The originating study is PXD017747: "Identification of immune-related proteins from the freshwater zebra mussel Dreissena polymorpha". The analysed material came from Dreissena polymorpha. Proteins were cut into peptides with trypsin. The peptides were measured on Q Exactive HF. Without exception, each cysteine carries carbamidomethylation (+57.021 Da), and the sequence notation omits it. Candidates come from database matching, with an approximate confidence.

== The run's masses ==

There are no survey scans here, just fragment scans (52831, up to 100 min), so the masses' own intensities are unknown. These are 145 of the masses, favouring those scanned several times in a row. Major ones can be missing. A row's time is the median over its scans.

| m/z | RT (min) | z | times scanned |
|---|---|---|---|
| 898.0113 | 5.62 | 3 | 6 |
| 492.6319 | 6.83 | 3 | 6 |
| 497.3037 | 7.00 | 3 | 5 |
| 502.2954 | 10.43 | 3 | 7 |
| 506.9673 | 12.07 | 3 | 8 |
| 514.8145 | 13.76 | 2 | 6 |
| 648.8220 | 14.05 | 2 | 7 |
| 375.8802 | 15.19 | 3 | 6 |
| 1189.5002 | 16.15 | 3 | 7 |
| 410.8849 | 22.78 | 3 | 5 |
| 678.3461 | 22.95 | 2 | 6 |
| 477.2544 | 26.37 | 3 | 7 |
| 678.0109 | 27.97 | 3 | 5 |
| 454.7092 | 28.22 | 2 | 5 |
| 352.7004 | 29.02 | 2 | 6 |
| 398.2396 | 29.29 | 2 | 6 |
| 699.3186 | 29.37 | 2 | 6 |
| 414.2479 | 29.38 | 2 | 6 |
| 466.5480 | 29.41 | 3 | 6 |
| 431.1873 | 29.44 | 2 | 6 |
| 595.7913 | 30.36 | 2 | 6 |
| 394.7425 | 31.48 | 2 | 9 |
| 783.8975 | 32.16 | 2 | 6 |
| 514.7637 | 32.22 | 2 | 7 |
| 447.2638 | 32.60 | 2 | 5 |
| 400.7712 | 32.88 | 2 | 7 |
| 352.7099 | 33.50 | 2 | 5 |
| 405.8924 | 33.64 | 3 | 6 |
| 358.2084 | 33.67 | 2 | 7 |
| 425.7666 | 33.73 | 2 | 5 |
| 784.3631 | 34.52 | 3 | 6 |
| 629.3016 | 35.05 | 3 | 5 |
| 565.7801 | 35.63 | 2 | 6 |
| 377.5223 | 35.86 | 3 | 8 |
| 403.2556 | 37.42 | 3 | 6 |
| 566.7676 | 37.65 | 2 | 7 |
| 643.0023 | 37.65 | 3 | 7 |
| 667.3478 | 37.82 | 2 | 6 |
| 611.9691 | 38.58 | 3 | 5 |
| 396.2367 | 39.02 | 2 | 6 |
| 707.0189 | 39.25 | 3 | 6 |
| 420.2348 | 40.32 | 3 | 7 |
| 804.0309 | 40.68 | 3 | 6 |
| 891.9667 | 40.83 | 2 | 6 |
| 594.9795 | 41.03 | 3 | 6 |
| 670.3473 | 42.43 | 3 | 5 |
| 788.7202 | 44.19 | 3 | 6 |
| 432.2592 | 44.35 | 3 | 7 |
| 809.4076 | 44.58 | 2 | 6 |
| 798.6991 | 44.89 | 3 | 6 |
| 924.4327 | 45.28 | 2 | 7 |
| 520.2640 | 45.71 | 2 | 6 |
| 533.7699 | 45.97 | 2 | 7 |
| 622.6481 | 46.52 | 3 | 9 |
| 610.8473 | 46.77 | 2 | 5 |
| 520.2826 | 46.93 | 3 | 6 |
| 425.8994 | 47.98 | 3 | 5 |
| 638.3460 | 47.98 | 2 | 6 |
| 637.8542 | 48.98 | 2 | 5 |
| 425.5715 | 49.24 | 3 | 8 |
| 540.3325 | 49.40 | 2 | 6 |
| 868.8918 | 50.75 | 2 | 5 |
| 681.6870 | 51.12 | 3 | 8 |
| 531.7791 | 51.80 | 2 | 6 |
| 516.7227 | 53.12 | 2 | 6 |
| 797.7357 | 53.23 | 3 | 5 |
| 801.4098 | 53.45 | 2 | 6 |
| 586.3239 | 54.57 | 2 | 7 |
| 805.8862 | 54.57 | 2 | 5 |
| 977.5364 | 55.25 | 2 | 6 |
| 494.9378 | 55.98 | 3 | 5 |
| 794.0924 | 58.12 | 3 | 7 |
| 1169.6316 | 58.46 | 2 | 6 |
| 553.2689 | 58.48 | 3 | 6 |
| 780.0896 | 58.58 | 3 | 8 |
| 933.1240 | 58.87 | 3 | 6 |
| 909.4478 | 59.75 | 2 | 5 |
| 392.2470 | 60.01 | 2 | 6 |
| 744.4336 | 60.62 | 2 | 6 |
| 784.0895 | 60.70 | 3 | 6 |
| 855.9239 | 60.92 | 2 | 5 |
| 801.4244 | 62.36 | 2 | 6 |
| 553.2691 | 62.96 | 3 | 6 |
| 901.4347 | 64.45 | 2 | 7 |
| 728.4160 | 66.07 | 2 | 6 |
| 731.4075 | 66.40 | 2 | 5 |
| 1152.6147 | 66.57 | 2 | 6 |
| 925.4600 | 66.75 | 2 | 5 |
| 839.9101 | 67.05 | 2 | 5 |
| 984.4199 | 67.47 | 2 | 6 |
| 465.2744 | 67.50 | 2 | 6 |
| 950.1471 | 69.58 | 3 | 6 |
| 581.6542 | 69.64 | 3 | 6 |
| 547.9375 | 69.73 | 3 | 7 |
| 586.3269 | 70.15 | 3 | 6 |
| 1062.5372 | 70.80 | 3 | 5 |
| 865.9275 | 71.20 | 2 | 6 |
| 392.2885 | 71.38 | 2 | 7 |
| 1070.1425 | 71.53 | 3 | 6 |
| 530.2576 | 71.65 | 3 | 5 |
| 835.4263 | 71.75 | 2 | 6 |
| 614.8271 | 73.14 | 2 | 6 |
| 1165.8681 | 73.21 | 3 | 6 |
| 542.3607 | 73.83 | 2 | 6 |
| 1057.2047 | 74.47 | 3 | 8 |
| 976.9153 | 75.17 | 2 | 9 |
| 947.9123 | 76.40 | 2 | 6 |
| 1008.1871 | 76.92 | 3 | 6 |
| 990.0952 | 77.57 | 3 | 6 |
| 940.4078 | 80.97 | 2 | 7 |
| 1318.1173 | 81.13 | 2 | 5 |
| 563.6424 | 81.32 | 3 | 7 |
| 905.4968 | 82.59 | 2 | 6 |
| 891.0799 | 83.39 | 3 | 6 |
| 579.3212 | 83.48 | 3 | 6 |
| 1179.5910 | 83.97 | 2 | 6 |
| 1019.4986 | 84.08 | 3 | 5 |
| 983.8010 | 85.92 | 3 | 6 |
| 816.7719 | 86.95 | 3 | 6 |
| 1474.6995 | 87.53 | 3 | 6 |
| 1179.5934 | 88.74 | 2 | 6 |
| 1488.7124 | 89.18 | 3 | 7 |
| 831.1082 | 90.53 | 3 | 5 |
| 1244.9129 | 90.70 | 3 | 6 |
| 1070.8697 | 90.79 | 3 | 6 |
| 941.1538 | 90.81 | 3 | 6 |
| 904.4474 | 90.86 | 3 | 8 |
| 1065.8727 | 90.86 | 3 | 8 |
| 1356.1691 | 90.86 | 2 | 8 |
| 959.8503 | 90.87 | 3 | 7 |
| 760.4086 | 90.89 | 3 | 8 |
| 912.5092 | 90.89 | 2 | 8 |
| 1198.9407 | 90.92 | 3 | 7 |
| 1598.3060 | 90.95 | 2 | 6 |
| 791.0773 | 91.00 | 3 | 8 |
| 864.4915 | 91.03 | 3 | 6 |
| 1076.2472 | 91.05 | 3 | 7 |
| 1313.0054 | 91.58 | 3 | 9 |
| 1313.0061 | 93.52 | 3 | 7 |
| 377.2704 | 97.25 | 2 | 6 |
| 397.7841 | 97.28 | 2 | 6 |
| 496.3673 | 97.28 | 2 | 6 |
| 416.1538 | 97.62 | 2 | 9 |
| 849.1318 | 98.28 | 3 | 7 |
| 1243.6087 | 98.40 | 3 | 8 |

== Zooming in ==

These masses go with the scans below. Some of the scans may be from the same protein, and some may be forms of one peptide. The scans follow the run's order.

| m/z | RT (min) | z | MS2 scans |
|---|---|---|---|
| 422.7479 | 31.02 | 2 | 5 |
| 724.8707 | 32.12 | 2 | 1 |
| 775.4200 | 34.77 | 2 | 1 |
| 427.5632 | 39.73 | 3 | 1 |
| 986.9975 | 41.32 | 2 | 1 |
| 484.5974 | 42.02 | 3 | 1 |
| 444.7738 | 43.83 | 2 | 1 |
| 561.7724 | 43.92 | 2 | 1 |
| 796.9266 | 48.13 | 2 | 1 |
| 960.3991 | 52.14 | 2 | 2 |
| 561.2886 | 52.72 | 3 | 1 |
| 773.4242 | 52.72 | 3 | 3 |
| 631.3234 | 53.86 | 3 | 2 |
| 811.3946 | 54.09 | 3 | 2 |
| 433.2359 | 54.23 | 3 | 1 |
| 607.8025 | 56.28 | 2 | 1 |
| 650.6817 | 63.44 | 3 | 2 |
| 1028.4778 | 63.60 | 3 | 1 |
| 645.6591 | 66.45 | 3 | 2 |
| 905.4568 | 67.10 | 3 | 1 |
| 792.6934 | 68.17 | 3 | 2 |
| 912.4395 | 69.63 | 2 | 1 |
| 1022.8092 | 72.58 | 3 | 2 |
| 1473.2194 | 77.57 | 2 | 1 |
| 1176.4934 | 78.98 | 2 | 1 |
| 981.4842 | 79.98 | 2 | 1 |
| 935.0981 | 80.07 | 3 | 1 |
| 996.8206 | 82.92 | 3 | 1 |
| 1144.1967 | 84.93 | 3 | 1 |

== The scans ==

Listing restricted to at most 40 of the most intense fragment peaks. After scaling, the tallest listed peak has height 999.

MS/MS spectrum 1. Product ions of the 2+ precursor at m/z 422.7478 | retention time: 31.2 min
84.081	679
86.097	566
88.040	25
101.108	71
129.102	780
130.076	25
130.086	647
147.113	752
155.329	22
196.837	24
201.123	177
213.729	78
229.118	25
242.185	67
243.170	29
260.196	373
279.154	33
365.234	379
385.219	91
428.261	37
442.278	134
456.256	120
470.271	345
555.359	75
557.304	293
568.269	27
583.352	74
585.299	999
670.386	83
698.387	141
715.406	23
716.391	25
Suggested sequence: DLRAELK
ID confidence: good
What each peak is:
84.081	679	immonium K-NH3
86.097	566	immonium L/I
88.040	25	a(1)
101.108	71	immonium K
129.102	780	y(1)-H2O
130.076	25	?
130.086	647	y(1)-NH3
147.113	752	y(1)
155.329	22	?
196.837	24	?
201.123	177	a(2)
213.729	78	?
229.118	25	b(2)
242.185	67	y(2)-H2O
243.170	29	y(2)-NH3
260.196	373	y(2)
279.154	33	?
365.234	379	y(6)++
385.219	91	b(3)
428.261	37	a(4)
442.278	134	?
456.256	120	b(4)
470.271	345	int(LRAE)
555.359	75	?
557.304	293	a(5)
568.269	27	b(5)-NH3
583.352	74	?
585.299	999	b(5)
670.386	83	a(6)
698.387	141	b(6)
715.406	23	?
716.391	25	?

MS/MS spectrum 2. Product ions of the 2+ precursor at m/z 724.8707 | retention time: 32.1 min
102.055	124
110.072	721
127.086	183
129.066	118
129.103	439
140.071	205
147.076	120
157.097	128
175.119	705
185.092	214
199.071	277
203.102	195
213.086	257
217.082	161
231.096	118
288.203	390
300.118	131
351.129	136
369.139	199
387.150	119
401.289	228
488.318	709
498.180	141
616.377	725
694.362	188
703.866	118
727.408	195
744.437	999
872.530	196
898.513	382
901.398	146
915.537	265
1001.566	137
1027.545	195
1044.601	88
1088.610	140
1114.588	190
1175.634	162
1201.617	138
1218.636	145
Suggested sequence: no reliable match

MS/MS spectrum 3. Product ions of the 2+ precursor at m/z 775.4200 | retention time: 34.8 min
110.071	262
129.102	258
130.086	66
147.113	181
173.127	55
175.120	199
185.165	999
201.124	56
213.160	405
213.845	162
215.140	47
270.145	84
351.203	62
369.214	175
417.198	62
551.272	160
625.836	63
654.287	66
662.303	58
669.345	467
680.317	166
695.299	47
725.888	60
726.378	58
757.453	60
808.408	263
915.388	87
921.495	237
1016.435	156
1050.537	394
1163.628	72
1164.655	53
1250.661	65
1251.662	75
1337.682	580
Suggested sequence: VISSIELKETSSEK
ID confidence: firm
Protein: 14-3-3 domain-containing protein (DPMN_086258, A0A9D3YH81)
What each peak is:
110.071	262	?
129.102	258	y(1)-H2O
130.086	66	y(1)-NH3
147.113	181	y(1)
173.127	55	?
175.120	199	?
185.165	999	a(2)
201.124	56	int(IS)
213.160	405	b(2)
213.845	162	?
215.140	47	?
270.145	84	?
351.203	62	?
369.214	175	b(4)-H2O
417.198	62	int(SSIE)
551.272	160	y(5)
625.836	63	y(11)++
654.287	66	?
662.303	58	y(6)-H2O
669.345	467	y(12)++
680.317	166	y(6)
695.299	47	?
725.888	60	y(13)++
726.378	58	?
757.453	60	?
808.408	263	y(7)
915.388	87	?
921.495	237	y(8)
1016.435	156	?
1050.537	394	y(9)
1163.628	72	y(10)
1164.655	53	?
1250.661	65	y(11)
1251.662	75	y(11) iso1
1337.682	580	y(12)

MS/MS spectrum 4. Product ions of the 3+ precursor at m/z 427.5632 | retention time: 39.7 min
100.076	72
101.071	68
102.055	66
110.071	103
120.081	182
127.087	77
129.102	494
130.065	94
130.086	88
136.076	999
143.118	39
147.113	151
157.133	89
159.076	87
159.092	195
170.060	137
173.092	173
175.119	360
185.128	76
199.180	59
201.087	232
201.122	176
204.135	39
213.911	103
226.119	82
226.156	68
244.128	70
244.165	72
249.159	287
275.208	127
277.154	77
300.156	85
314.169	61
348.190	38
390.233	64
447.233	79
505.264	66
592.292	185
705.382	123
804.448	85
Suggested sequence: YLAEVLSDDKK
ID confidence: firm
Protein: 14-3-3 domain-containing protein (DPMN_086258, A0A9D3YH81)
What each peak is:
100.076	72	?
101.071	68	?
102.055	66	immonium E
110.071	103	?
120.081	182	?
127.087	77	?
129.102	494	y(1)-H2O
130.065	94	?
130.086	88	y(1)-NH3
136.076	999	immonium Y
143.118	39	?
147.113	151	y(1)
157.133	89	int(LA-CO)
159.076	87	?
159.092	195	?
170.060	137	?
173.092	173	int(AE-CO)
175.119	360	?
185.128	76	int(LA)
199.180	59	?
201.087	232	int(AE)
201.122	176	int(LS)
204.135	39	?
213.911	103	?
226.119	82	?
226.156	68	?
244.128	70	y(4)-H2O++
244.165	72	?
249.159	287	a(2)
275.208	127	y(2)
277.154	77	b(2)
300.156	85	int(AEV)
314.169	61	int(LAE)
348.190	38	b(3)
390.233	64	y(3)
447.233	79	?
505.264	66	y(4)
592.292	185	y(5)
705.382	123	y(6)
804.448	85	y(7)

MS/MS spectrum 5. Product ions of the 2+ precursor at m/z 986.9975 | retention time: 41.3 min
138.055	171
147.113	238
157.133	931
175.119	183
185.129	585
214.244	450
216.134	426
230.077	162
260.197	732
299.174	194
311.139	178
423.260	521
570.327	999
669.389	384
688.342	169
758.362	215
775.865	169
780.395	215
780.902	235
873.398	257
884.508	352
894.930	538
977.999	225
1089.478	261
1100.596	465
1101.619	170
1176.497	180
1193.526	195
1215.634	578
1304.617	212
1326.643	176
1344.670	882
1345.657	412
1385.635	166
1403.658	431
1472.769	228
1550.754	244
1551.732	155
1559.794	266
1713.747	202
Suggested sequence: ALNDSKEDSESKVFYLK
ID confidence: firm
Protein: 14-3-3 domain-containing protein (DPMN_086258, A0A9D3YH81)
What each peak is:
138.055	171	?
147.113	238	y(1)
157.133	931	a(2)
175.119	183	?
185.129	585	b(2)
214.244	450	?
216.134	426	int(SK)
230.077	162	int(ND)
260.197	732	y(2)
299.174	194	b(3)
311.139	178	int(FY)
423.260	521	y(3)
570.327	999	y(4)
669.389	384	y(5)
688.342	169	?
758.362	215	b(7)
775.865	169	b(14)++
780.395	215	y(13)++
780.902	235	y(13)++ iso1
873.398	257	b(8)
884.508	352	y(7)
894.930	538	y(15)++
977.999	225	precursor-H2O++
1089.478	261	b(10)
1100.596	465	y(9)
1101.619	170	?
1176.497	180	b(11)
1193.526	195	?
1215.634	578	y(10)
1304.617	212	b(12)
1326.643	176	y(11)-H2O
1344.670	882	y(11)
1345.657	412	?
1385.635	166	b(13)-H2O
1403.658	431	b(13)
1472.769	228	y(12)
1550.754	244	b(14)
1551.732	155	?
1559.794	266	y(13)
1713.747	202	?

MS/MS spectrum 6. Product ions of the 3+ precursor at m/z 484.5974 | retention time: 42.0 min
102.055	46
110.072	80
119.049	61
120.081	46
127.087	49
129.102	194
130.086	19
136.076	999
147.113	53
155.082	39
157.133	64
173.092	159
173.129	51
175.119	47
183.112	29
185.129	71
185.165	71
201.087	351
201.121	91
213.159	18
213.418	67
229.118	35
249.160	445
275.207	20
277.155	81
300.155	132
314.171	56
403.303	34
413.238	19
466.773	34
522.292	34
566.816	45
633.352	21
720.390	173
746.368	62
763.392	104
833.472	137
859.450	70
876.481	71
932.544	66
Suggested sequence: no peptide assigned

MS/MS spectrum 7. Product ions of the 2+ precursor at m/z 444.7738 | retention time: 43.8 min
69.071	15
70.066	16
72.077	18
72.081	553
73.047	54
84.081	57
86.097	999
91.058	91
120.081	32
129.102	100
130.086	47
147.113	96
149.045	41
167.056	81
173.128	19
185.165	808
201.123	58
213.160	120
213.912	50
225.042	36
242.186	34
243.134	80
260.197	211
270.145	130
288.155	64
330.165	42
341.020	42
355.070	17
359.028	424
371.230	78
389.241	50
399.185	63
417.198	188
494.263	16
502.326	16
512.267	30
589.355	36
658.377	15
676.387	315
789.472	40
Against scan 3, this peptide measures about 661.29 Da lighter. The peaks in common include that scan's b(2) and y(1). Moved by the same mass: that scan's y(8) to 260.197 (y(2) here), y(9) to 389.241 (y(3) here), y(10) to 502.326 (y(4) here), y(11) to 589.355 (y(5) here), y(12) to 676.387 (y(6) here).
Suggested sequence: VISSIELK
ID confidence: firm
Protein: 14-3-3 domain-containing protein (DPMN_086258, A0A9D3YH81)
What each peak is:
69.071	15	?
70.066	16	?
72.077	18	?
72.081	553	immonium V
73.047	54	?
84.081	57	immonium K-NH3
86.097	999	immonium L/I
91.058	91	?
120.081	32	?
129.102	100	y(1)-H2O
130.086	47	y(1)-NH3
147.113	96	y(1)
149.045	41	?
167.056	81	?
173.128	19	int(IS-CO)
185.165	808	a(2)
201.123	58	int(IS)
213.160	120	b(2)
213.912	50	?
225.042	36	?
242.186	34	y(2)-H2O
243.134	80	int(IE)
260.197	211	y(2)
270.145	130	int(ISS-H2O)
288.155	64	int(ISS)
330.165	42	int(SIE)
341.020	42	?
355.070	17	?
359.028	424	?
371.230	78	y(3)-H2O
389.241	50	y(3)
399.185	63	?
417.198	188	int(SSIE)
494.263	16	?
502.326	16	y(4)
512.267	30	?
589.355	36	y(5)
658.377	15	y(6)-H2O
676.387	315	y(6)
789.472	40	y(7)

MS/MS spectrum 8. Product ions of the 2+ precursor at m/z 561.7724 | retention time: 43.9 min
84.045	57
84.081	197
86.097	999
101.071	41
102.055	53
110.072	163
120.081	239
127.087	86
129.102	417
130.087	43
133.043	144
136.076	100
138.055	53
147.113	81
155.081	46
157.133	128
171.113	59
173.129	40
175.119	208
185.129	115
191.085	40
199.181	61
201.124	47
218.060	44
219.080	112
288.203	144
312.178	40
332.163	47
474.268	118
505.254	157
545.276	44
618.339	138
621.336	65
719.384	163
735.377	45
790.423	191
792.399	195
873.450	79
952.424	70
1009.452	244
Suggested sequence: IGCGNFGEIR
ID confidence: firm
Protein: non-specific serine/threonine protein kinase (DPMN_114453, A0A9D4KJD4)
What each peak is:
84.045	57	immonium E-H2O
84.081	197	?
86.097	999	immonium L/I
101.071	41	?
102.055	53	immonium E
110.072	163	?
120.081	239	immonium F
127.087	86	?
129.102	417	?
130.087	43	?
133.043	144	immonium C(cam)
136.076	100	?
138.055	53	?
147.113	81	?
155.081	46	?
157.133	128	?
171.113	59	b(2)
173.129	40	?
175.119	208	y(1)
185.129	115	?
191.085	40	?
199.181	61	?
201.124	47	?
218.060	44	int(GC)
219.080	112	?
288.203	144	y(2)
312.178	40	?
332.163	47	?
474.268	118	y(4)
505.254	157	?
545.276	44	?
618.339	138	?
621.336	65	y(5)
719.384	163	?
735.377	45	y(6)
790.423	191	?
792.399	195	y(7)
873.450	79	?
952.424	70	y(8)
1009.452	244	y(9)

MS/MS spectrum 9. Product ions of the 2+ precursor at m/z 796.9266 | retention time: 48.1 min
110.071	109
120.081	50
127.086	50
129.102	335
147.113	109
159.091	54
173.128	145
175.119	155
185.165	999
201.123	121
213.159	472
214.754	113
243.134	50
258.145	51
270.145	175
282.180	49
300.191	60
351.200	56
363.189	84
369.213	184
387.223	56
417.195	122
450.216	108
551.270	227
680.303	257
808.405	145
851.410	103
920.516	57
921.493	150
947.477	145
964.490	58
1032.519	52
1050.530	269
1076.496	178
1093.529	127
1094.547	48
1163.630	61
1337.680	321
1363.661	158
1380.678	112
Against scan 3, the neutral mass is about 43.01 Da heavier. Recurring here: that scan's b(2), y(1), y(5) and y(6). Moved by the same mass: scan 3's y(7) to 851.410, y(8) to 964.490, y(9) to 1093.529, y(12) to 1380.678.
Suggested sequence: VISSIELK(carb)ETSSEK
ID confidence: good
Protein: 14-3-3 domain-containing protein (DPMN_086258, A0A9D3YH81)
What each peak is:
110.071	109	?
120.081	50	?
127.086	50	?
129.102	335	y(1)-H2O
147.113	109	y(1)
159.091	54	?
173.128	145	int(IS-CO)
175.119	155	?
185.165	999	a(2)
201.123	121	int(IS)
213.159	472	b(2)
214.754	113	?
243.134	50	int(IE)
258.145	51	y(2)-H2O
270.145	175	?
282.180	49	b(3)-H2O
300.191	60	b(3)
351.200	56	?
363.189	84	y(3)
369.213	184	b(4)-H2O
387.223	56	b(4)
417.195	122	int(SSIE)
450.216	108	y(4)
551.270	227	y(5)
680.303	257	y(6)
808.405	145	?
851.410	103	y(7)
920.516	57	?
921.493	150	?
947.477	145	y(8)-NH3
964.490	58	y(8)
1032.519	52	?
1050.530	269	?
1076.496	178	y(9)-NH3
1093.529	127	y(9)
1094.547	48	?
1163.630	61	?
1337.680	321	?
1363.661	158	y(12)-NH3
1380.678	112	y(12)

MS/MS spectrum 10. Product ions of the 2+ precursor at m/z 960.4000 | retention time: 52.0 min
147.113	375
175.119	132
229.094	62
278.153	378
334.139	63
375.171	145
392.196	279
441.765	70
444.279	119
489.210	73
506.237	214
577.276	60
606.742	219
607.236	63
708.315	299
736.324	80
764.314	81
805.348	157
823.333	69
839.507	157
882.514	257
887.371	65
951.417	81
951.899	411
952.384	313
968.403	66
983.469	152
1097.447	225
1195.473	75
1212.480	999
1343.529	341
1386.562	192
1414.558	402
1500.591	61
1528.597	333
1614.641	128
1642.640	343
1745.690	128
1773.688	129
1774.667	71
Suggested sequence: FGEDAERYEDMANNMK
ID confidence: firm
Protein: 14-3-3 domain-containing protein (DPMN_086258, A0A9D3YH81)
What each peak is:
147.113	375	y(1)
175.119	132	?
229.094	62	int(NN)
278.153	378	y(2)
334.139	63	b(3)
375.171	145	y(3)-NH3
392.196	279	y(3)
441.765	70	?
444.279	119	?
489.210	73	y(4)-NH3
506.237	214	y(4)
577.276	60	y(5)
606.742	219	b(10)++
607.236	63	?
708.315	299	y(6)
736.324	80	y(12)++
764.314	81	?
805.348	157	b(7)
823.333	69	?
839.507	157	?
882.514	257	?
887.371	65	?
951.417	81	?
951.899	411	?
952.384	313	y(8)
968.403	66	b(8)
983.469	152	?
1097.447	225	b(9)
1195.473	75	?
1212.480	999	b(10)
1343.529	341	b(11)
1386.562	192	a(12)
1414.558	402	b(12)
1500.591	61	?
1528.597	333	b(13)
1614.641	128	a(14)
1642.640	343	b(14)
1745.690	128	a(15)
1773.688	129	b(15)
1774.667	71	?

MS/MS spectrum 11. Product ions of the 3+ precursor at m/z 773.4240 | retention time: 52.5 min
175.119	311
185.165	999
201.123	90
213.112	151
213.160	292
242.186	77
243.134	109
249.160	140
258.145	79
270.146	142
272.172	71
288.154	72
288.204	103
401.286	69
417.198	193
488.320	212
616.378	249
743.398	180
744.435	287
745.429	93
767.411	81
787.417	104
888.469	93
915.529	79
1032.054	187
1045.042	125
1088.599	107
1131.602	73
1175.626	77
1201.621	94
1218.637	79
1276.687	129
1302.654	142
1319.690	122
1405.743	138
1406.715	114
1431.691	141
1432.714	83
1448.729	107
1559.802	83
Compared with scan 3, the neutral mass is about 768.42 Da heavier. Recurring here: that scan's b(2). Shifted by that mass: that scan's y(1) to 915.529 (y(7) here), y(5) to 1319.690 (y(11) here), y(6) to 1448.729 (y(12) here).
Suggested sequence: VISSIELKETSSEK(carb)QQSIIR
ID confidence: fair
Other possibilities: (carb)-VISSIELKETSSEKQQSIIR (speculative)
Localization is not certain.
Protein: 14-3-3 domain-containing protein (DPMN_086258, A0A9D3YH81)
What each peak is (best match):
175.119	311	y(1)
185.165	999	a(2)
201.123	90	int(IS)
213.112	151	?
213.160	292	b(2)
242.186	77	int(LK)
243.134	109	int(IE)
249.160	140	?
258.145	79	int(KE)
270.146	142	int(ISS-H2O)
272.172	71	?
288.154	72	int(ISS)
288.204	103	y(2)
401.286	69	y(3)
417.198	193	int(SSIE)
488.320	212	y(4)
616.378	249	y(5)
743.398	180	?
744.435	287	y(6)
745.429	93	?
767.411	81	precursor-H2O+++
787.417	104	?
888.469	93	?
915.529	79	y(7)
1032.054	187	?
1045.042	125	y(18)-NH3++
1088.599	107	?
1131.602	73	y(9)
1175.626	77	?
1201.621	94	y(10)-NH3
1218.637	79	y(10)
1276.687	129	?
1302.654	142	y(11)-NH3
1319.690	122	y(11)
1405.743	138	?
1406.715	114	?
1431.691	141	y(12)-NH3
1432.714	83	?
1448.729	107	y(12)
1559.802	83	y(13)-NH3

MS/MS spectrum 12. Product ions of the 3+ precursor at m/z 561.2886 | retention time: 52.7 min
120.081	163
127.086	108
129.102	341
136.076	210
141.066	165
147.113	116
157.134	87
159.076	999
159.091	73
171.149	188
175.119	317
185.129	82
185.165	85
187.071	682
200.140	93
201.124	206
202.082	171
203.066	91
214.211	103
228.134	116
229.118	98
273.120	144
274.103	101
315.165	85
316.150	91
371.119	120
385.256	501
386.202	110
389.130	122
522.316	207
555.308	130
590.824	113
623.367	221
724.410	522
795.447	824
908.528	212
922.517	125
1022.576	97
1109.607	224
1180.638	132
Suggested sequence: DASDIASNLATTHPIR
ID confidence: firm
Protein: 14-3-3 domain-containing protein (DPMN_086258, A0A9D3YH81)
What each peak is:
120.081	163	?
127.086	108	?
129.102	341	?
136.076	210	?
141.066	165	?
147.113	116	?
157.134	87	int(IA-CO)
159.076	999	a(2)
159.091	73	?
171.149	188	?
175.119	317	y(1)
185.129	82	int(IA)
185.165	85	?
187.071	682	b(2)
200.140	93	int(NL-CO)
201.124	206	int(DI-CO)
202.082	171	int(SN)
203.066	91	int(SD)
214.211	103	?
228.134	116	int(NL)
229.118	98	int(DI)
273.120	144	int(ASN)
274.103	101	b(3)
315.165	85	int(SNL)
316.150	91	int(SDI)
371.119	120	b(4)-H2O
385.256	501	y(3)
386.202	110	int(IASN)
389.130	122	b(4)
522.316	207	y(4)
555.308	130	y(10)++
590.824	113	y(11)++
623.367	221	y(5)
724.410	522	y(6)
795.447	824	y(7)
908.528	212	y(8)
922.517	125	?
1022.576	97	y(9)
1109.607	224	y(10)
1180.638	132	y(11)

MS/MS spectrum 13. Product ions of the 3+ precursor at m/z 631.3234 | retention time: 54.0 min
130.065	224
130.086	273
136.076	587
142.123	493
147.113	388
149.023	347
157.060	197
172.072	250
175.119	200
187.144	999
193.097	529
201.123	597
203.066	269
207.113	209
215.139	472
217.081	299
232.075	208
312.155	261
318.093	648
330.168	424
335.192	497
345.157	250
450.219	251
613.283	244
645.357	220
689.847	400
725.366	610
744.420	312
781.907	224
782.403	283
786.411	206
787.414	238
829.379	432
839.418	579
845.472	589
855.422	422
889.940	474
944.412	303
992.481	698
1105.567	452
Suggested sequence: ITDIACLLHNKYDSTK
ID confidence: firm
Protein: Peptidase A1 domain-containing protein (DPMN_011432, A0A9D4S1U7)
What each peak is:
130.065	224	?
130.086	273	y(1)-NH3
136.076	587	immonium Y
142.123	493	?
147.113	388	y(1)
149.023	347	?
157.060	197	?
172.072	250	?
175.119	200	?
187.144	999	a(2)
193.097	529	?
201.123	597	?
203.066	269	int(DS)
207.113	209	?
215.139	472	b(2)
217.081	299	int(TD)
232.075	208	int(AC)
312.155	261	b(3)-H2O
318.093	648	?
330.168	424	b(3)
335.192	497	y(3)
345.157	250	int(IAC)
450.219	251	y(4)
613.283	244	y(5)
645.357	220	?
689.847	400	y(11)++
725.366	610	y(12)++
744.420	312	?
781.907	224	y(13)++
782.403	283	y(13)++ iso1
786.411	206	?
787.414	238	b(7)
829.379	432	?
839.418	579	y(14)++
845.472	589	?
855.422	422	y(7)
889.940	474	y(15)++
944.412	303	?
992.481	698	y(8)
1105.567	452	y(9)

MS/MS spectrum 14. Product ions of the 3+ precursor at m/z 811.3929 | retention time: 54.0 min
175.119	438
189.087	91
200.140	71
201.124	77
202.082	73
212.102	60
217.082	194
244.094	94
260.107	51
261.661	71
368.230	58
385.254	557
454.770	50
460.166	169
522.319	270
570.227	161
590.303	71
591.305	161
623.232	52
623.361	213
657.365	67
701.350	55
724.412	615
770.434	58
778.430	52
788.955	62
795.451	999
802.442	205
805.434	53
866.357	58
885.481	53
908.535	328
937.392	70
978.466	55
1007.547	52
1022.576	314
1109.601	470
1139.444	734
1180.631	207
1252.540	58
Against scan 12, this peptide measures about 750.31 Da heavier. The peaks in common include scan 12's y(4), y(5), y(6), y(7), y(8), y(9), y(10) and y(11). Shifted by that mass: scan 12's b(2) to 937.392 (b(8) here), b(4) to 1139.444 (b(10) here).
Suggested sequence: SEQDYKDASDIASNLATTHPIR
ID confidence: firm
Protein: 14-3-3 domain-containing protein (DPMN_086258, A0A9D3YH81)
What each peak is:
175.119	438	y(1)
189.087	91	a(2)
200.140	71	?
201.124	77	?
202.082	73	int(SN)
212.102	60	?
217.082	194	b(2)
244.094	94	int(QD)
260.107	51	?
261.661	71	y(4)++
368.230	58	y(3)-NH3
385.254	557	y(3)
454.770	50	y(8)++
460.166	169	b(4)
522.319	270	y(4)
570.227	161	b(10)++
590.303	71	?
591.305	161	?
623.232	52	b(5)
623.361	213	y(5)
657.365	67	?
701.350	55	?
724.412	615	y(6)
770.434	58	?
778.430	52	y(7)-NH3
788.955	62	?
795.451	999	y(7)
802.442	205	?
805.434	53	?
866.357	58	b(7)
885.481	53	?
908.535	328	y(8)
937.392	70	b(8)
978.466	55	?
1007.547	52	?
1022.576	314	y(9)
1109.601	470	y(10)
1139.444	734	b(10)
1180.631	207	y(11)
1252.540	58	b(11)

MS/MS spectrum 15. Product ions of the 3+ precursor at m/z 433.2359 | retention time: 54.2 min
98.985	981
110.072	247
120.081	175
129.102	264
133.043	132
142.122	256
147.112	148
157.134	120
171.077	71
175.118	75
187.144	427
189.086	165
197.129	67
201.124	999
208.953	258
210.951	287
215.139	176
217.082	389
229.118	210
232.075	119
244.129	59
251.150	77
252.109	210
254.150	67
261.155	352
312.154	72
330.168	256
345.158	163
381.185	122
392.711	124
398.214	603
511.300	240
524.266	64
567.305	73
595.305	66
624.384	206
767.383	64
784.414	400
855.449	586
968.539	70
Against scan 13, the neutral mass is about 594.26 Da lighter. Recurring here: scan 13's b(2), b(3) and y(1). Shifted by that mass, divided by the ion's charge: that scan's y(7) to 261.155 (y(2) here), y(8) to 398.214 (y(3) here), y(9) to 511.300 (y(4) here), y(11)++ to 392.711 (y(6)++ here).
Suggested sequence: ITDIACLLHNK
ID confidence: firm
Protein: Peptidase A1 domain-containing protein (DPMN_011432, A0A9D4S1U7)
What each peak is:
98.985	981	?
110.072	247	immonium H
120.081	175	?
129.102	264	y(1)-H2O
133.043	132	immonium C(cam)
142.122	256	?
147.112	148	y(1)
157.134	120	?
171.077	71	?
175.118	75	?
187.144	427	a(2)
189.086	165	int(TD-CO)
197.129	67	b(2)-H2O
201.124	999	int(DI-CO)
208.953	258	?
210.951	287	?
215.139	176	b(2)
217.082	389	int(TD)
229.118	210	int(DI)
232.075	119	int(AC)
244.129	59	y(2)-NH3
251.150	77	int(LH)
252.109	210	int(HN)
254.150	67	?
261.155	352	y(2)
312.154	72	b(3)-H2O
330.168	256	b(3)
345.158	163	int(IAC)
381.185	122	y(3)-NH3
392.711	124	y(6)++
398.214	603	y(3)
511.300	240	y(4)
524.266	64	int(CLLH)
567.305	73	?
595.305	66	?
624.384	206	y(5)
767.383	64	y(6)-NH3
784.414	400	y(6)
855.449	586	y(7)
968.539	70	y(8)

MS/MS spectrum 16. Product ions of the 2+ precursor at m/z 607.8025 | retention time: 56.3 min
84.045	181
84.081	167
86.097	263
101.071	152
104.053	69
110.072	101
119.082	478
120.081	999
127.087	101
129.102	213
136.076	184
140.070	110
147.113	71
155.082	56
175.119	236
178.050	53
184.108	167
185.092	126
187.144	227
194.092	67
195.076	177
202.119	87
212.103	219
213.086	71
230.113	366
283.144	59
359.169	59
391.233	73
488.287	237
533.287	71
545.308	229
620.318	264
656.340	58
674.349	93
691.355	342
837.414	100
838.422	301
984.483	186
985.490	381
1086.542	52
Suggested sequence: QTFFASQVMR
ID confidence: firm
Protein: Cytosolic purine 5'-nucleotidase (DPMN_164379, A0A9D4IW24)
What each peak is:
84.045	181	immonium Q-NH3
84.081	167	?
86.097	263	?
101.071	152	a(1)
104.053	69	immonium M
110.072	101	?
119.082	478	?
120.081	999	immonium F
127.087	101	?
129.102	213	?
136.076	184	?
140.070	110	?
147.113	71	?
155.082	56	?
175.119	236	y(1)
178.050	53	?
184.108	167	?
185.092	126	?
187.144	227	?
194.092	67	?
195.076	177	?
202.119	87	a(2)
212.103	219	b(2)-H2O
213.086	71	b(2)-NH3
230.113	366	b(2)
283.144	59	?
359.169	59	b(3)-H2O
391.233	73	?
488.287	237	?
533.287	71	y(4)
545.308	229	?
620.318	264	y(5)
656.340	58	?
674.349	93	?
691.355	342	y(6)
837.414	100	?
838.422	301	y(7)
984.483	186	?
985.490	381	y(8)
1086.542	52	y(9)
Probable co-eluting peptide: TQFYEGPPFK [z=2] - 147.113 = y(1) | 391.233 = y(3) | 488.287 = y(4) | 545.308 = y(5) | 674.349 = y(6) | 837.414 = y(7) | 984.483 = y(8)

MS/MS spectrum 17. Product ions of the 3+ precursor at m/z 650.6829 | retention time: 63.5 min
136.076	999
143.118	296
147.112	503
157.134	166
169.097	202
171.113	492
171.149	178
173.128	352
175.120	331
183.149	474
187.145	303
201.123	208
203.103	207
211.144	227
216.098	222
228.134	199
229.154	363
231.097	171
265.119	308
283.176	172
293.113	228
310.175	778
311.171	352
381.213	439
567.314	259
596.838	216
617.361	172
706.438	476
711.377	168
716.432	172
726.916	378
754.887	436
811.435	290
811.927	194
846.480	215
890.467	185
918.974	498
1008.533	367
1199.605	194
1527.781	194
Suggested sequence: LGGTLSNDERNLLSVAYK
ID confidence: firm
Protein: 14-3-3 domain-containing protein (DPMN_086258, A0A9D3YH81)
What each peak is:
136.076	999	immonium Y
143.118	296	a(2)
147.112	503	y(1)
157.134	166	?
169.097	202	?
171.113	492	b(2)
171.149	178	?
173.128	352	int(LS-CO)
175.120	331	?
183.149	474	?
187.145	303	?
201.123	208	int(LS)
203.103	207	?
211.144	227	?
216.098	222	int(GGT)
228.134	199	b(3)
229.154	363	?
231.097	171	?
265.119	308	?
283.176	172	?
293.113	228	?
310.175	778	y(2)
311.171	352	b(4)-H2O
381.213	439	y(3)
567.314	259	y(5)
596.838	216	y(10)++
617.361	172	?
706.438	476	?
711.377	168	y(12)++
716.432	172	?
726.916	378	?
754.887	436	y(13)++
811.435	290	y(14)++
811.927	194	b(16)-H2O++
846.480	215	?
890.467	185	y(16)++
918.974	498	y(17)++
1008.533	367	?
1199.605	194	?
1527.781	194	?

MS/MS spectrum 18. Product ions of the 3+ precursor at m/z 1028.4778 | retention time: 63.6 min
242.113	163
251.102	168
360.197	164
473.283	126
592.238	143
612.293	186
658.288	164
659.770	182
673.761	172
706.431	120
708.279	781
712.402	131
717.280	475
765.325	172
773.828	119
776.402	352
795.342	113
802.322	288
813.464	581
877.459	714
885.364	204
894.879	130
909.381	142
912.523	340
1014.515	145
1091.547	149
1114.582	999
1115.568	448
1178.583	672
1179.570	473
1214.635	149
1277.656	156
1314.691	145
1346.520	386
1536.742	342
Suggested sequence: DYEIHHGGCGGYSIGTTVSDVTGVM(ox)IGQR selected as M+1
ID confidence: firm
Protein: Sushi domain-containing protein (DPMN_100300, A0A9D4LH93)
What each peak is:
242.113	163	?
251.102	168	a(2)
360.197	164	y(3)
473.283	126	y(4)
592.238	143	b(11)++
612.293	186	?
658.288	164	b(5)
659.770	182	?
673.761	172	b(12)++
706.431	120	?
708.279	781	b(13)-H2O++
712.402	131	?
717.280	475	b(13)++
765.325	172	?
773.828	119	b(14)++
776.402	352	y(7)
795.342	113	b(6)
802.322	288	b(15)++
813.464	581	?
877.459	714	y(8)
885.364	204	?
894.879	130	?
909.381	142	b(8)
912.523	340	y(9)-CH4SO
1014.515	145	?
1091.547	149	y(10)
1114.582	999	y(11)-CH4SO
1115.568	448	?
1178.583	672	y(11)
1179.570	473	?
1214.635	149	?
1277.656	156	y(12)
1314.691	145	?
1346.520	386	b(12)
1536.742	342	y(15)

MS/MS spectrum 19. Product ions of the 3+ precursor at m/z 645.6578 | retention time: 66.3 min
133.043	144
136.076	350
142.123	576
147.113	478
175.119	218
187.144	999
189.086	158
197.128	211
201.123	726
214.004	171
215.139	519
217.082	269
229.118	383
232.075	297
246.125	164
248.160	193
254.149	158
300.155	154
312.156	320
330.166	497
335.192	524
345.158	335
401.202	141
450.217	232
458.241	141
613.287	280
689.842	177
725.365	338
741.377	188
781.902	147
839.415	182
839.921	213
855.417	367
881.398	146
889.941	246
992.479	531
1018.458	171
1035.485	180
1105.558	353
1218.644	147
Suggested sequence: unidentified

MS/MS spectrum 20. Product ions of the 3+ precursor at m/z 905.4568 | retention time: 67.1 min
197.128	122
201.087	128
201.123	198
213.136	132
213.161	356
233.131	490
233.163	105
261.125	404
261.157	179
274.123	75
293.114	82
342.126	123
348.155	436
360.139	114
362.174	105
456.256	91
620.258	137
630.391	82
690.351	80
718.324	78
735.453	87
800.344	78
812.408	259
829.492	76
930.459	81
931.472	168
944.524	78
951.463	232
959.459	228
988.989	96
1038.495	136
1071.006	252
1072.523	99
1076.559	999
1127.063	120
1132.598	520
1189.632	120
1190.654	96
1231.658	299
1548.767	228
Suggested sequence: EAFIIYDSDQDGKVSTDQATQIIR selected as M+1
ID confidence: good
Protein: EF-hand domain-containing protein (DPMN_095713, A0A9D4L7Y8)
What each peak is:
197.128	122	?
201.087	128	b(2)
201.123	198	?
213.136	132	?
213.161	356	?
233.131	490	?
233.163	105	?
261.125	404	?
261.157	179	?
274.123	75	?
293.114	82	?
342.126	123	?
348.155	436	b(3)
360.139	114	?
362.174	105	?
456.256	91	?
620.258	137	?
630.391	82	y(5)
690.351	80	?
718.324	78	?
735.453	87	?
800.344	78	?
812.408	259	?
829.492	76	y(7)
930.459	81	?
931.472	168	y(17)++
944.524	78	y(8)
951.463	232	?
959.459	228	?
988.989	96	y(18)++
1038.495	136	?
1071.006	252	?
1072.523	99	?
1076.559	999	?
1127.063	120	y(20)++
1132.598	520	y(10)
1189.632	120	?
1190.654	96	?
1231.658	299	y(11)
1548.767	228	?

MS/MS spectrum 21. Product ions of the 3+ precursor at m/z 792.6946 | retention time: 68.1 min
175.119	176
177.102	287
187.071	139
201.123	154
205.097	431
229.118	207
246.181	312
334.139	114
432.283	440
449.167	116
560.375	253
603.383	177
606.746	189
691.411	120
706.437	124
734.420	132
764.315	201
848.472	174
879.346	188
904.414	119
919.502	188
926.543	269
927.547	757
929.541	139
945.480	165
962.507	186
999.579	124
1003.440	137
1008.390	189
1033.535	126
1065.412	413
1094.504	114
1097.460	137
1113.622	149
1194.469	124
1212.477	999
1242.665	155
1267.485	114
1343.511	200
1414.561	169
Relative to scan 10, the neutral mass is about 456.28 Da heavier. Shared peaks include that scan's b(3), b(9), b(10), b(10)++, b(11) and b(12). Moved by the same mass: that scan's y(1) to 603.383 (y(5) here), y(2) to 734.420 (y(6) here), y(3) to 848.472 (y(7) here), y(4) to 962.507 (y(8) here), y(5) to 1033.535 (y(9) here).
Suggested sequence: FGEDAERYEDMANNMK(carb)SVVK
ID confidence: good
Protein: 14-3-3 domain-containing protein (DPMN_086258, A0A9D3YH81)
What each peak is:
175.119	176	?
177.102	287	a(2)
187.071	139	int(GE)
201.123	154	?
205.097	431	b(2)
229.118	207	?
246.181	312	y(2)
334.139	114	b(3)
432.283	440	y(4)
449.167	116	b(4)
560.375	253	?
603.383	177	y(5)
606.746	189	b(10)++
691.411	120	?
706.437	124	?
734.420	132	y(6)
764.315	201	?
848.472	174	y(7)
879.346	188	?
904.414	119	?
919.502	188	?
926.543	269	?
927.547	757	?
929.541	139	?
945.480	165	y(8)-NH3
962.507	186	y(8)
999.579	124	?
1003.440	137	?
1008.390	189	?
1033.535	126	y(9)
1065.412	413	?
1094.504	114	?
1097.460	137	b(9)
1113.622	149	?
1194.469	124	b(10)-H2O
1212.477	999	b(10)
1242.665	155	?
1267.485	114	?
1343.511	200	b(11)
1414.561	169	b(12)

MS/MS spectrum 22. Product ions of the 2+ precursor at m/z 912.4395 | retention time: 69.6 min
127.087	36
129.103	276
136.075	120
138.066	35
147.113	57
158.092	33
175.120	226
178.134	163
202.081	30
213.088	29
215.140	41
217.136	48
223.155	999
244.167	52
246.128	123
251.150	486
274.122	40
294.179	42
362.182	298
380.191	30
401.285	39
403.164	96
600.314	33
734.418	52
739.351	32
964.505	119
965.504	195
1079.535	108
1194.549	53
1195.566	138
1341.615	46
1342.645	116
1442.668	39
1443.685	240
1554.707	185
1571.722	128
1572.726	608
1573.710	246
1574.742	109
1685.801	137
Suggested sequence: unidentified

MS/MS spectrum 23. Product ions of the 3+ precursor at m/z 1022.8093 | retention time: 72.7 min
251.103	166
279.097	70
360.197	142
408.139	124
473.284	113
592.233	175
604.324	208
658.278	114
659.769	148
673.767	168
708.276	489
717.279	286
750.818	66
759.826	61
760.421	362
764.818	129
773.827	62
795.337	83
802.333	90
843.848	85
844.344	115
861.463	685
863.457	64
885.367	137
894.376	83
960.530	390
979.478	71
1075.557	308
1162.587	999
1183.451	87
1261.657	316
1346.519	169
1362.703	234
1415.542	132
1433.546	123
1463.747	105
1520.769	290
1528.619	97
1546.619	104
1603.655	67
Suggested sequence: DYEIHHGGCGGYSIGTTVSDVTGVMIGQR
ID confidence: firm
Protein: Sushi domain-containing protein (DPMN_100300, A0A9D4LH93)
What each peak is:
251.103	166	a(2)
279.097	70	b(2)
360.197	142	y(3)
408.139	124	b(3)
473.284	113	y(4)
592.233	175	b(11)++
604.324	208	y(5)
658.278	114	b(5)
659.769	148	?
673.767	168	b(12)++
708.276	489	b(13)-H2O++
717.279	286	b(13)++
750.818	66	?
759.826	61	?
760.421	362	y(7)
764.818	129	b(14)-H2O++
773.827	62	b(14)++
795.337	83	b(6)
802.333	90	b(15)++
843.848	85	b(16)-H2O++
844.344	115	b(16)-H2O++ iso1
861.463	685	y(8)
863.457	64	?
885.367	137	?
894.376	83	b(17)-H2O++
960.530	390	y(9)
979.478	71	?
1075.557	308	y(10)
1162.587	999	y(11)
1183.451	87	b(11)
1261.657	316	y(12)
1346.519	169	b(12)
1362.703	234	y(13)
1415.542	132	b(13)-H2O
1433.546	123	b(13)
1463.747	105	y(14)
1520.769	290	y(15)
1528.619	97	b(14)-H2O
1546.619	104	b(14)
1603.655	67	b(15)

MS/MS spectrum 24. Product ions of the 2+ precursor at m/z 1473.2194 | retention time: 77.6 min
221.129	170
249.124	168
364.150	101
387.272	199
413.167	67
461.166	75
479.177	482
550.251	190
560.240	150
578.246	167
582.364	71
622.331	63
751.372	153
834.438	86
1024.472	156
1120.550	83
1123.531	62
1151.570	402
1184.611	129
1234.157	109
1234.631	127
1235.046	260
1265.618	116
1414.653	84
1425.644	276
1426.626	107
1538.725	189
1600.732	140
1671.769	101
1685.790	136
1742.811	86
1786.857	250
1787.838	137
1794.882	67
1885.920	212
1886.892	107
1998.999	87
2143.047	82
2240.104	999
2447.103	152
Suggested sequence: TFDDVKPGSIVTFICNPGYTSSGDLVR
ID confidence: firm
Protein: Sushi domain-containing protein (DPMN_100300, A0A9D4LH93)
What each peak is:
221.129	170	a(2)
249.124	168	b(2)
364.150	101	b(3)
387.272	199	y(3)
413.167	67	?
461.166	75	b(4)-H2O
479.177	482	b(4)
550.251	190	a(5)
560.240	150	b(5)-H2O
578.246	167	b(5)
582.364	71	?
622.331	63	?
751.372	153	?
834.438	86	y(8)
1024.472	156	?
1120.550	83	y(21)++
1123.531	62	?
1151.570	402	y(11)
1184.611	129	y(22)++
1234.157	109	y(23)++
1234.631	127	?
1235.046	260	?
1265.618	116	y(12)
1414.653	84	?
1425.644	276	y(13)
1426.626	107	?
1538.725	189	y(14)
1600.732	140	?
1671.769	101	?
1685.790	136	y(15)
1742.811	86	?
1786.857	250	y(16)
1787.838	137	?
1794.882	67	b(16)
1885.920	212	y(17)
1886.892	107	?
1998.999	87	y(18)
2143.047	82	y(20)
2240.104	999	y(21)
2447.103	152	?

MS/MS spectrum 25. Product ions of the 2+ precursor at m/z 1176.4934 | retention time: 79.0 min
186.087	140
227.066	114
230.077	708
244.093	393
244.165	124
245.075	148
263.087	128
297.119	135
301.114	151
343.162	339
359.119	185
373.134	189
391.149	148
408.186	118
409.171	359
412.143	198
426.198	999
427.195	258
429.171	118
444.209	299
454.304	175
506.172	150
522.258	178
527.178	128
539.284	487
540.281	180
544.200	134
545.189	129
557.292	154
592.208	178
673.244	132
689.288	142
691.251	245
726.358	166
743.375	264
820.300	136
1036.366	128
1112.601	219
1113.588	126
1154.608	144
Suggested sequence: DNLTLWTSDAQATDEGQDQDE
ID confidence: firm
Protein: 14-3-3 domain-containing protein (DPMN_086258, A0A9D3YH81)
What each peak is:
186.087	140	int(GQ)
227.066	114	?
230.077	708	b(2)
244.093	393	int(QD)
244.165	124	?
245.075	148	y(2)-H2O
263.087	128	y(2)
297.119	135	?
301.114	151	int(GQD)
343.162	339	b(3)
359.119	185	int(DQD)
373.134	189	y(3)-H2O
391.149	148	y(3)
408.186	118	?
409.171	359	?
412.143	198	?
426.198	999	b(4)-H2O
427.195	258	?
429.171	118	int(GQDQ)
444.209	299	b(4)
454.304	175	?
506.172	150	y(4)
522.258	178	?
527.178	128	?
539.284	487	b(5)-H2O
540.281	180	?
544.200	134	?
545.189	129	?
557.292	154	b(5)
592.208	178	?
673.244	132	y(6)-H2O
689.288	142	?
691.251	245	y(6)
726.358	166	b(6)-NH3
743.375	264	b(6)
820.300	136	y(7)
1036.366	128	y(9)
1112.601	219	?
1113.588	126	?
1154.608	144	?

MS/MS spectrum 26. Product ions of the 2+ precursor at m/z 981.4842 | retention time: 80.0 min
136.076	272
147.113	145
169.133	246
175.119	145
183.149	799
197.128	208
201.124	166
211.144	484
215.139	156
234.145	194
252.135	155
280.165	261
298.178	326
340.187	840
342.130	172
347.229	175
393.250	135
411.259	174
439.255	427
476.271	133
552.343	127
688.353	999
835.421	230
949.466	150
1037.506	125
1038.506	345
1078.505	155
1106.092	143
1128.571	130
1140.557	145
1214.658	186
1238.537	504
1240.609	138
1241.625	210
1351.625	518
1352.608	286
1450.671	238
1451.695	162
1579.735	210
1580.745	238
Suggested sequence: ATPIEVLCENFPDELSK
ID confidence: firm
Protein: non-specific serine/threonine protein kinase (DPMN_114453, A0A9D4KJD4)
What each peak is:
136.076	272	?
147.113	145	y(1)
169.133	246	?
175.119	145	?
183.149	799	?
197.128	208	?
201.124	166	?
211.144	484	?
215.139	156	?
234.145	194	y(2)
252.135	155	b(3)-H2O
280.165	261	?
298.178	326	?
340.187	840	int(PIE)
342.130	172	int(PDE)
347.229	175	y(3)
393.250	135	?
411.259	174	?
439.255	427	int(PIEV)
476.271	133	y(4)
552.343	127	int(PIEVL)
688.353	999	y(6)
835.421	230	y(7)
949.466	150	y(8)
1037.506	125	?
1038.506	345	?
1078.505	155	y(9)
1106.092	143	?
1128.571	130	?
1140.557	145	?
1214.658	186	?
1238.537	504	y(10)
1240.609	138	?
1241.625	210	?
1351.625	518	y(11)
1352.608	286	?
1450.671	238	?
1451.695	162	?
1579.735	210	y(13)
1580.745	238	y(13) iso1

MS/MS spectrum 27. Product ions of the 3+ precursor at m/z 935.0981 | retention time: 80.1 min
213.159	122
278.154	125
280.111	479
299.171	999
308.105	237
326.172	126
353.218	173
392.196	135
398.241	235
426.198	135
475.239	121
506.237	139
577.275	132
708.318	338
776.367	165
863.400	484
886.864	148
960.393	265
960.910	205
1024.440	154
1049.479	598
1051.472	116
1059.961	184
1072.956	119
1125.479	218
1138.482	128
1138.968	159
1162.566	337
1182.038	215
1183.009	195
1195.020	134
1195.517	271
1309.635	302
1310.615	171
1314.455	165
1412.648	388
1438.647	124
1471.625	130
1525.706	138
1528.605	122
Suggested sequence: unassigned

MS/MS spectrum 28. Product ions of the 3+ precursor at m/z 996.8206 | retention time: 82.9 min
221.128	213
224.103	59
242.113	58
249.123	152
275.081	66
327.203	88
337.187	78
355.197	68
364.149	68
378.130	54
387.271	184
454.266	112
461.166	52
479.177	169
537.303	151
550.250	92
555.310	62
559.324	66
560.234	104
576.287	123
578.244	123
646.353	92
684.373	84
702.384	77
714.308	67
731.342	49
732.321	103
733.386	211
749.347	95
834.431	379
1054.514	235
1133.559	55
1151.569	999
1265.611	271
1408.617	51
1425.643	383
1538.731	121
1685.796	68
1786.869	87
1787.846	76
Against scan 24, the neutral mass is about 43.02 Da heavier. Shared peaks include that scan's b(5), y(3), y(8), y(11), y(12), y(13), y(14) and y(15).
Suggested sequence: TFDDVK(carb)PGSIVTFICNPGYTSSGDLVR
ID confidence: good
Protein: Sushi domain-containing protein (DPMN_100300, A0A9D4LH93)
What each peak is:
221.128	213	a(2)
224.103	59	int(PGS-H2O)
242.113	58	int(PGS)
249.123	152	b(2)
275.081	66	int(CN)
327.203	88	?
337.187	78	?
355.197	68	int(PGSI)
364.149	68	b(3)
378.130	54	int(FDD)
387.271	184	y(3)
454.266	112	int(PGSIV)
461.166	52	b(4)-H2O
479.177	169	b(4)
537.303	151	?
550.250	92	a(5)
555.310	62	int(PGSIVT)
559.324	66	y(5)
560.234	104	b(5)-H2O
576.287	123	y(11)++
578.244	123	b(5)
646.353	92	y(6)
684.373	84	?
702.384	77	?
714.308	67	?
731.342	49	b(6)-H2O
732.321	103	b(6)-NH3
733.386	211	y(7)
749.347	95	b(6)
834.431	379	y(8)
1054.514	235	y(10)
1133.559	55	y(11)-H2O
1151.569	999	y(11)
1265.611	271	y(12)
1408.617	51	y(13)-NH3
1425.643	383	y(13)
1538.731	121	y(14)
1685.796	68	y(15)
1786.869	87	?
1787.846	76	?

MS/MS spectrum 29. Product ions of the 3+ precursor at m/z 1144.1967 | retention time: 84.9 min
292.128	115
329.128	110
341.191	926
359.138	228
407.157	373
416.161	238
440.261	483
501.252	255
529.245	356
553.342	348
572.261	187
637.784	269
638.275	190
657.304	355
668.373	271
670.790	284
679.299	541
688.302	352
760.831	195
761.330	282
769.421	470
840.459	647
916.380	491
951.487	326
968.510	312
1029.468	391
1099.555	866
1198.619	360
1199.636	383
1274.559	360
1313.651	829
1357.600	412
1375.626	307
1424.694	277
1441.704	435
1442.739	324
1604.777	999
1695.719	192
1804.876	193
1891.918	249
Suggested sequence: CPTGIQSGDLNMTYSSIYQDVMQATDIVHGK selected as M+1
ID confidence: good
Protein: Cytosolic purine 5'-nucleotidase (DPMN_164379, A0A9D4IW24)
What each peak is:
292.128	115	int(YQ)
329.128	110	?
341.191	926	y(3)
359.138	228	b(3)
407.157	373	int(YQD)
416.161	238	b(4)
440.261	483	y(4)
501.252	255	a(5)
529.245	356	b(5)
553.342	348	y(5)
572.261	187	?
637.784	269	?
638.275	190	?
657.304	355	b(6)
668.373	271	y(6)
670.790	284	?
679.299	541	?
688.302	352	?
760.831	195	?
761.330	282	?
769.421	470	y(7)
840.459	647	y(8)
916.380	491	b(9)
951.487	326	y(9)-NH3
968.510	312	y(9)
1029.468	391	b(10)
1099.555	866	y(10)
1198.619	360	y(11)
1199.636	383	?
1274.559	360	b(12)
1313.651	829	y(12)
1357.600	412	b(13)-H2O
1375.626	307	?
1424.694	277	y(13)-NH3
1441.704	435	y(13)
1442.739	324	?
1604.777	999	y(14)
1695.719	192	b(16)-NH3
1804.876	193	y(16)
1891.918	249	y(17)

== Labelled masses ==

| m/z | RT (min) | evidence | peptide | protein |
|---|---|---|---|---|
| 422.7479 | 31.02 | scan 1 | DLRAELK | - |
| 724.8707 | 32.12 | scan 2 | unknown | - |
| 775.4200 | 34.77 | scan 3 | VISSIELKETSSEK | 14-3-3 domain-containing protein (A0A9D3YH81) |
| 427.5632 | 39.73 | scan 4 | YLAEVLSDDKK | 14-3-3 domain-containing protein (A0A9D3YH81) |
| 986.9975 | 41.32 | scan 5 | ALNDSKEDSESKVFYLK | 14-3-3 domain-containing protein (A0A9D3YH81) |
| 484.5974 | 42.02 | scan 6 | unknown | - |
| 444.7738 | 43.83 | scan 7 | VISSIELK | 14-3-3 domain-containing protein (A0A9D3YH81) |
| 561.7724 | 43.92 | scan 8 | IGCGNFGEIR | non-specific serine/threonine protein kinase (A0A9D4KJD4) |
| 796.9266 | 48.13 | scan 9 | VISSIELK(carb)ETSSEK | 14-3-3 domain-containing protein (A0A9D3YH81) |
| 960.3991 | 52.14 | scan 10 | FGEDAERYEDMANNMK | 14-3-3 domain-containing protein (A0A9D3YH81) |
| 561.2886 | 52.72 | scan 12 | DASDIASNLATTHPIR | 14-3-3 domain-containing protein (A0A9D3YH81) |
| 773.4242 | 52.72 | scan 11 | VISSIELKETSSEK(carb)QQSIIR (site uncertain) | 14-3-3 domain-containing protein (A0A9D3YH81) |
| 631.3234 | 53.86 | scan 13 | ITDIACLLHNKYDSTK | Peptidase A1 domain-containing protein (A0A9D4S1U7) |
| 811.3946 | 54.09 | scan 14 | SEQDYKDASDIASNLATTHPIR | 14-3-3 domain-containing protein (A0A9D3YH81) |
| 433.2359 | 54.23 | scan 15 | ITDIACLLHNK | Peptidase A1 domain-containing protein (A0A9D4S1U7) |
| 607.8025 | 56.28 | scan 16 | QTFFASQVMR | Cytosolic purine 5'-nucleotidase (A0A9D4IW24) |
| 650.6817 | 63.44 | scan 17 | LGGTLSNDERNLLSVAYK | 14-3-3 domain-containing protein (A0A9D3YH81) |
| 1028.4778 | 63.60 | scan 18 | DYEIHHGGCGGYSIGTTVSDVTGVM(ox)IGQR selected as M+1 | Sushi domain-containing protein (A0A9D4LH93) |
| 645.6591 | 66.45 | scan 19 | unknown | - |
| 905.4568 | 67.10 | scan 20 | EAFIIYDSDQDGKVSTDQATQIIR selected as M+1 | EF-hand domain-containing protein (A0A9D4L7Y8) |
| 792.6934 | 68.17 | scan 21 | FGEDAERYEDMANNMK(carb)SVVK | 14-3-3 domain-containing protein (A0A9D3YH81) |
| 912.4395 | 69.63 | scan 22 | unknown | - |
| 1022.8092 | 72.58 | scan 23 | DYEIHHGGCGGYSIGTTVSDVTGVMIGQR | Sushi domain-containing protein (A0A9D4LH93) |
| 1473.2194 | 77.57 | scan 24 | TFDDVKPGSIVTFICNPGYTSSGDLVR | Sushi domain-containing protein (A0A9D4LH93) |
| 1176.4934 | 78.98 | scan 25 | DNLTLWTSDAQATDEGQDQDE | 14-3-3 domain-containing protein (A0A9D3YH81) |
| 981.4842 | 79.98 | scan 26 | ATPIEVLCENFPDELSK | non-specific serine/threonine protein kinase (A0A9D4KJD4) |
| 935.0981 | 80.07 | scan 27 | unknown | - |
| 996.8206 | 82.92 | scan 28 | TFDDVK(carb)PGSIVTFICNPGYTSSGDLVR | Sushi domain-containing protein (A0A9D4LH93) |
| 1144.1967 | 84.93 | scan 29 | CPTGIQSGDLNMTYSSIYQDVMQATDIVHGK selected as M+1 | Cytosolic purine 5'-nucleotidase (A0A9D4IW24) |

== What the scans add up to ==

- Scans 3, 4, 5, 7, 9, 10, 11, 12, 14, 17, 21 and 25: 11 peptides of 14-3-3 domain-containing protein (DPMN_086258, A0A9D3YH81). These scans cover residues 13-50, 62-81, 109-125, 133-143, 150-171 and 227-247 of its 247 residues.
- Scans 8 and 26: 2 peptides of non-specific serine/threonine protein kinase (DPMN_114453, A0A9D4KJD4). These scans cover residues 50-59 and 271-287 of its 410 residues.
- Scans 13 and 15: 2 peptides of Peptidase A1 domain-containing protein (DPMN_011432, A0A9D4S1U7). These scans cover residues 103-118 of its 418 residues.
- Scans 16 and 29: 2 peptides of Cytosolic purine 5'-nucleotidase (DPMN_164379, A0A9D4IW24). These scans cover residues 50-80 and 316-325 of its 434 residues.
- Scans 18, 23, 24 and 28: 2 peptides of Sushi domain-containing protein (DPMN_100300, A0A9D4LH93). These scans cover residues 505-533 and 550-576 of its 611 residues.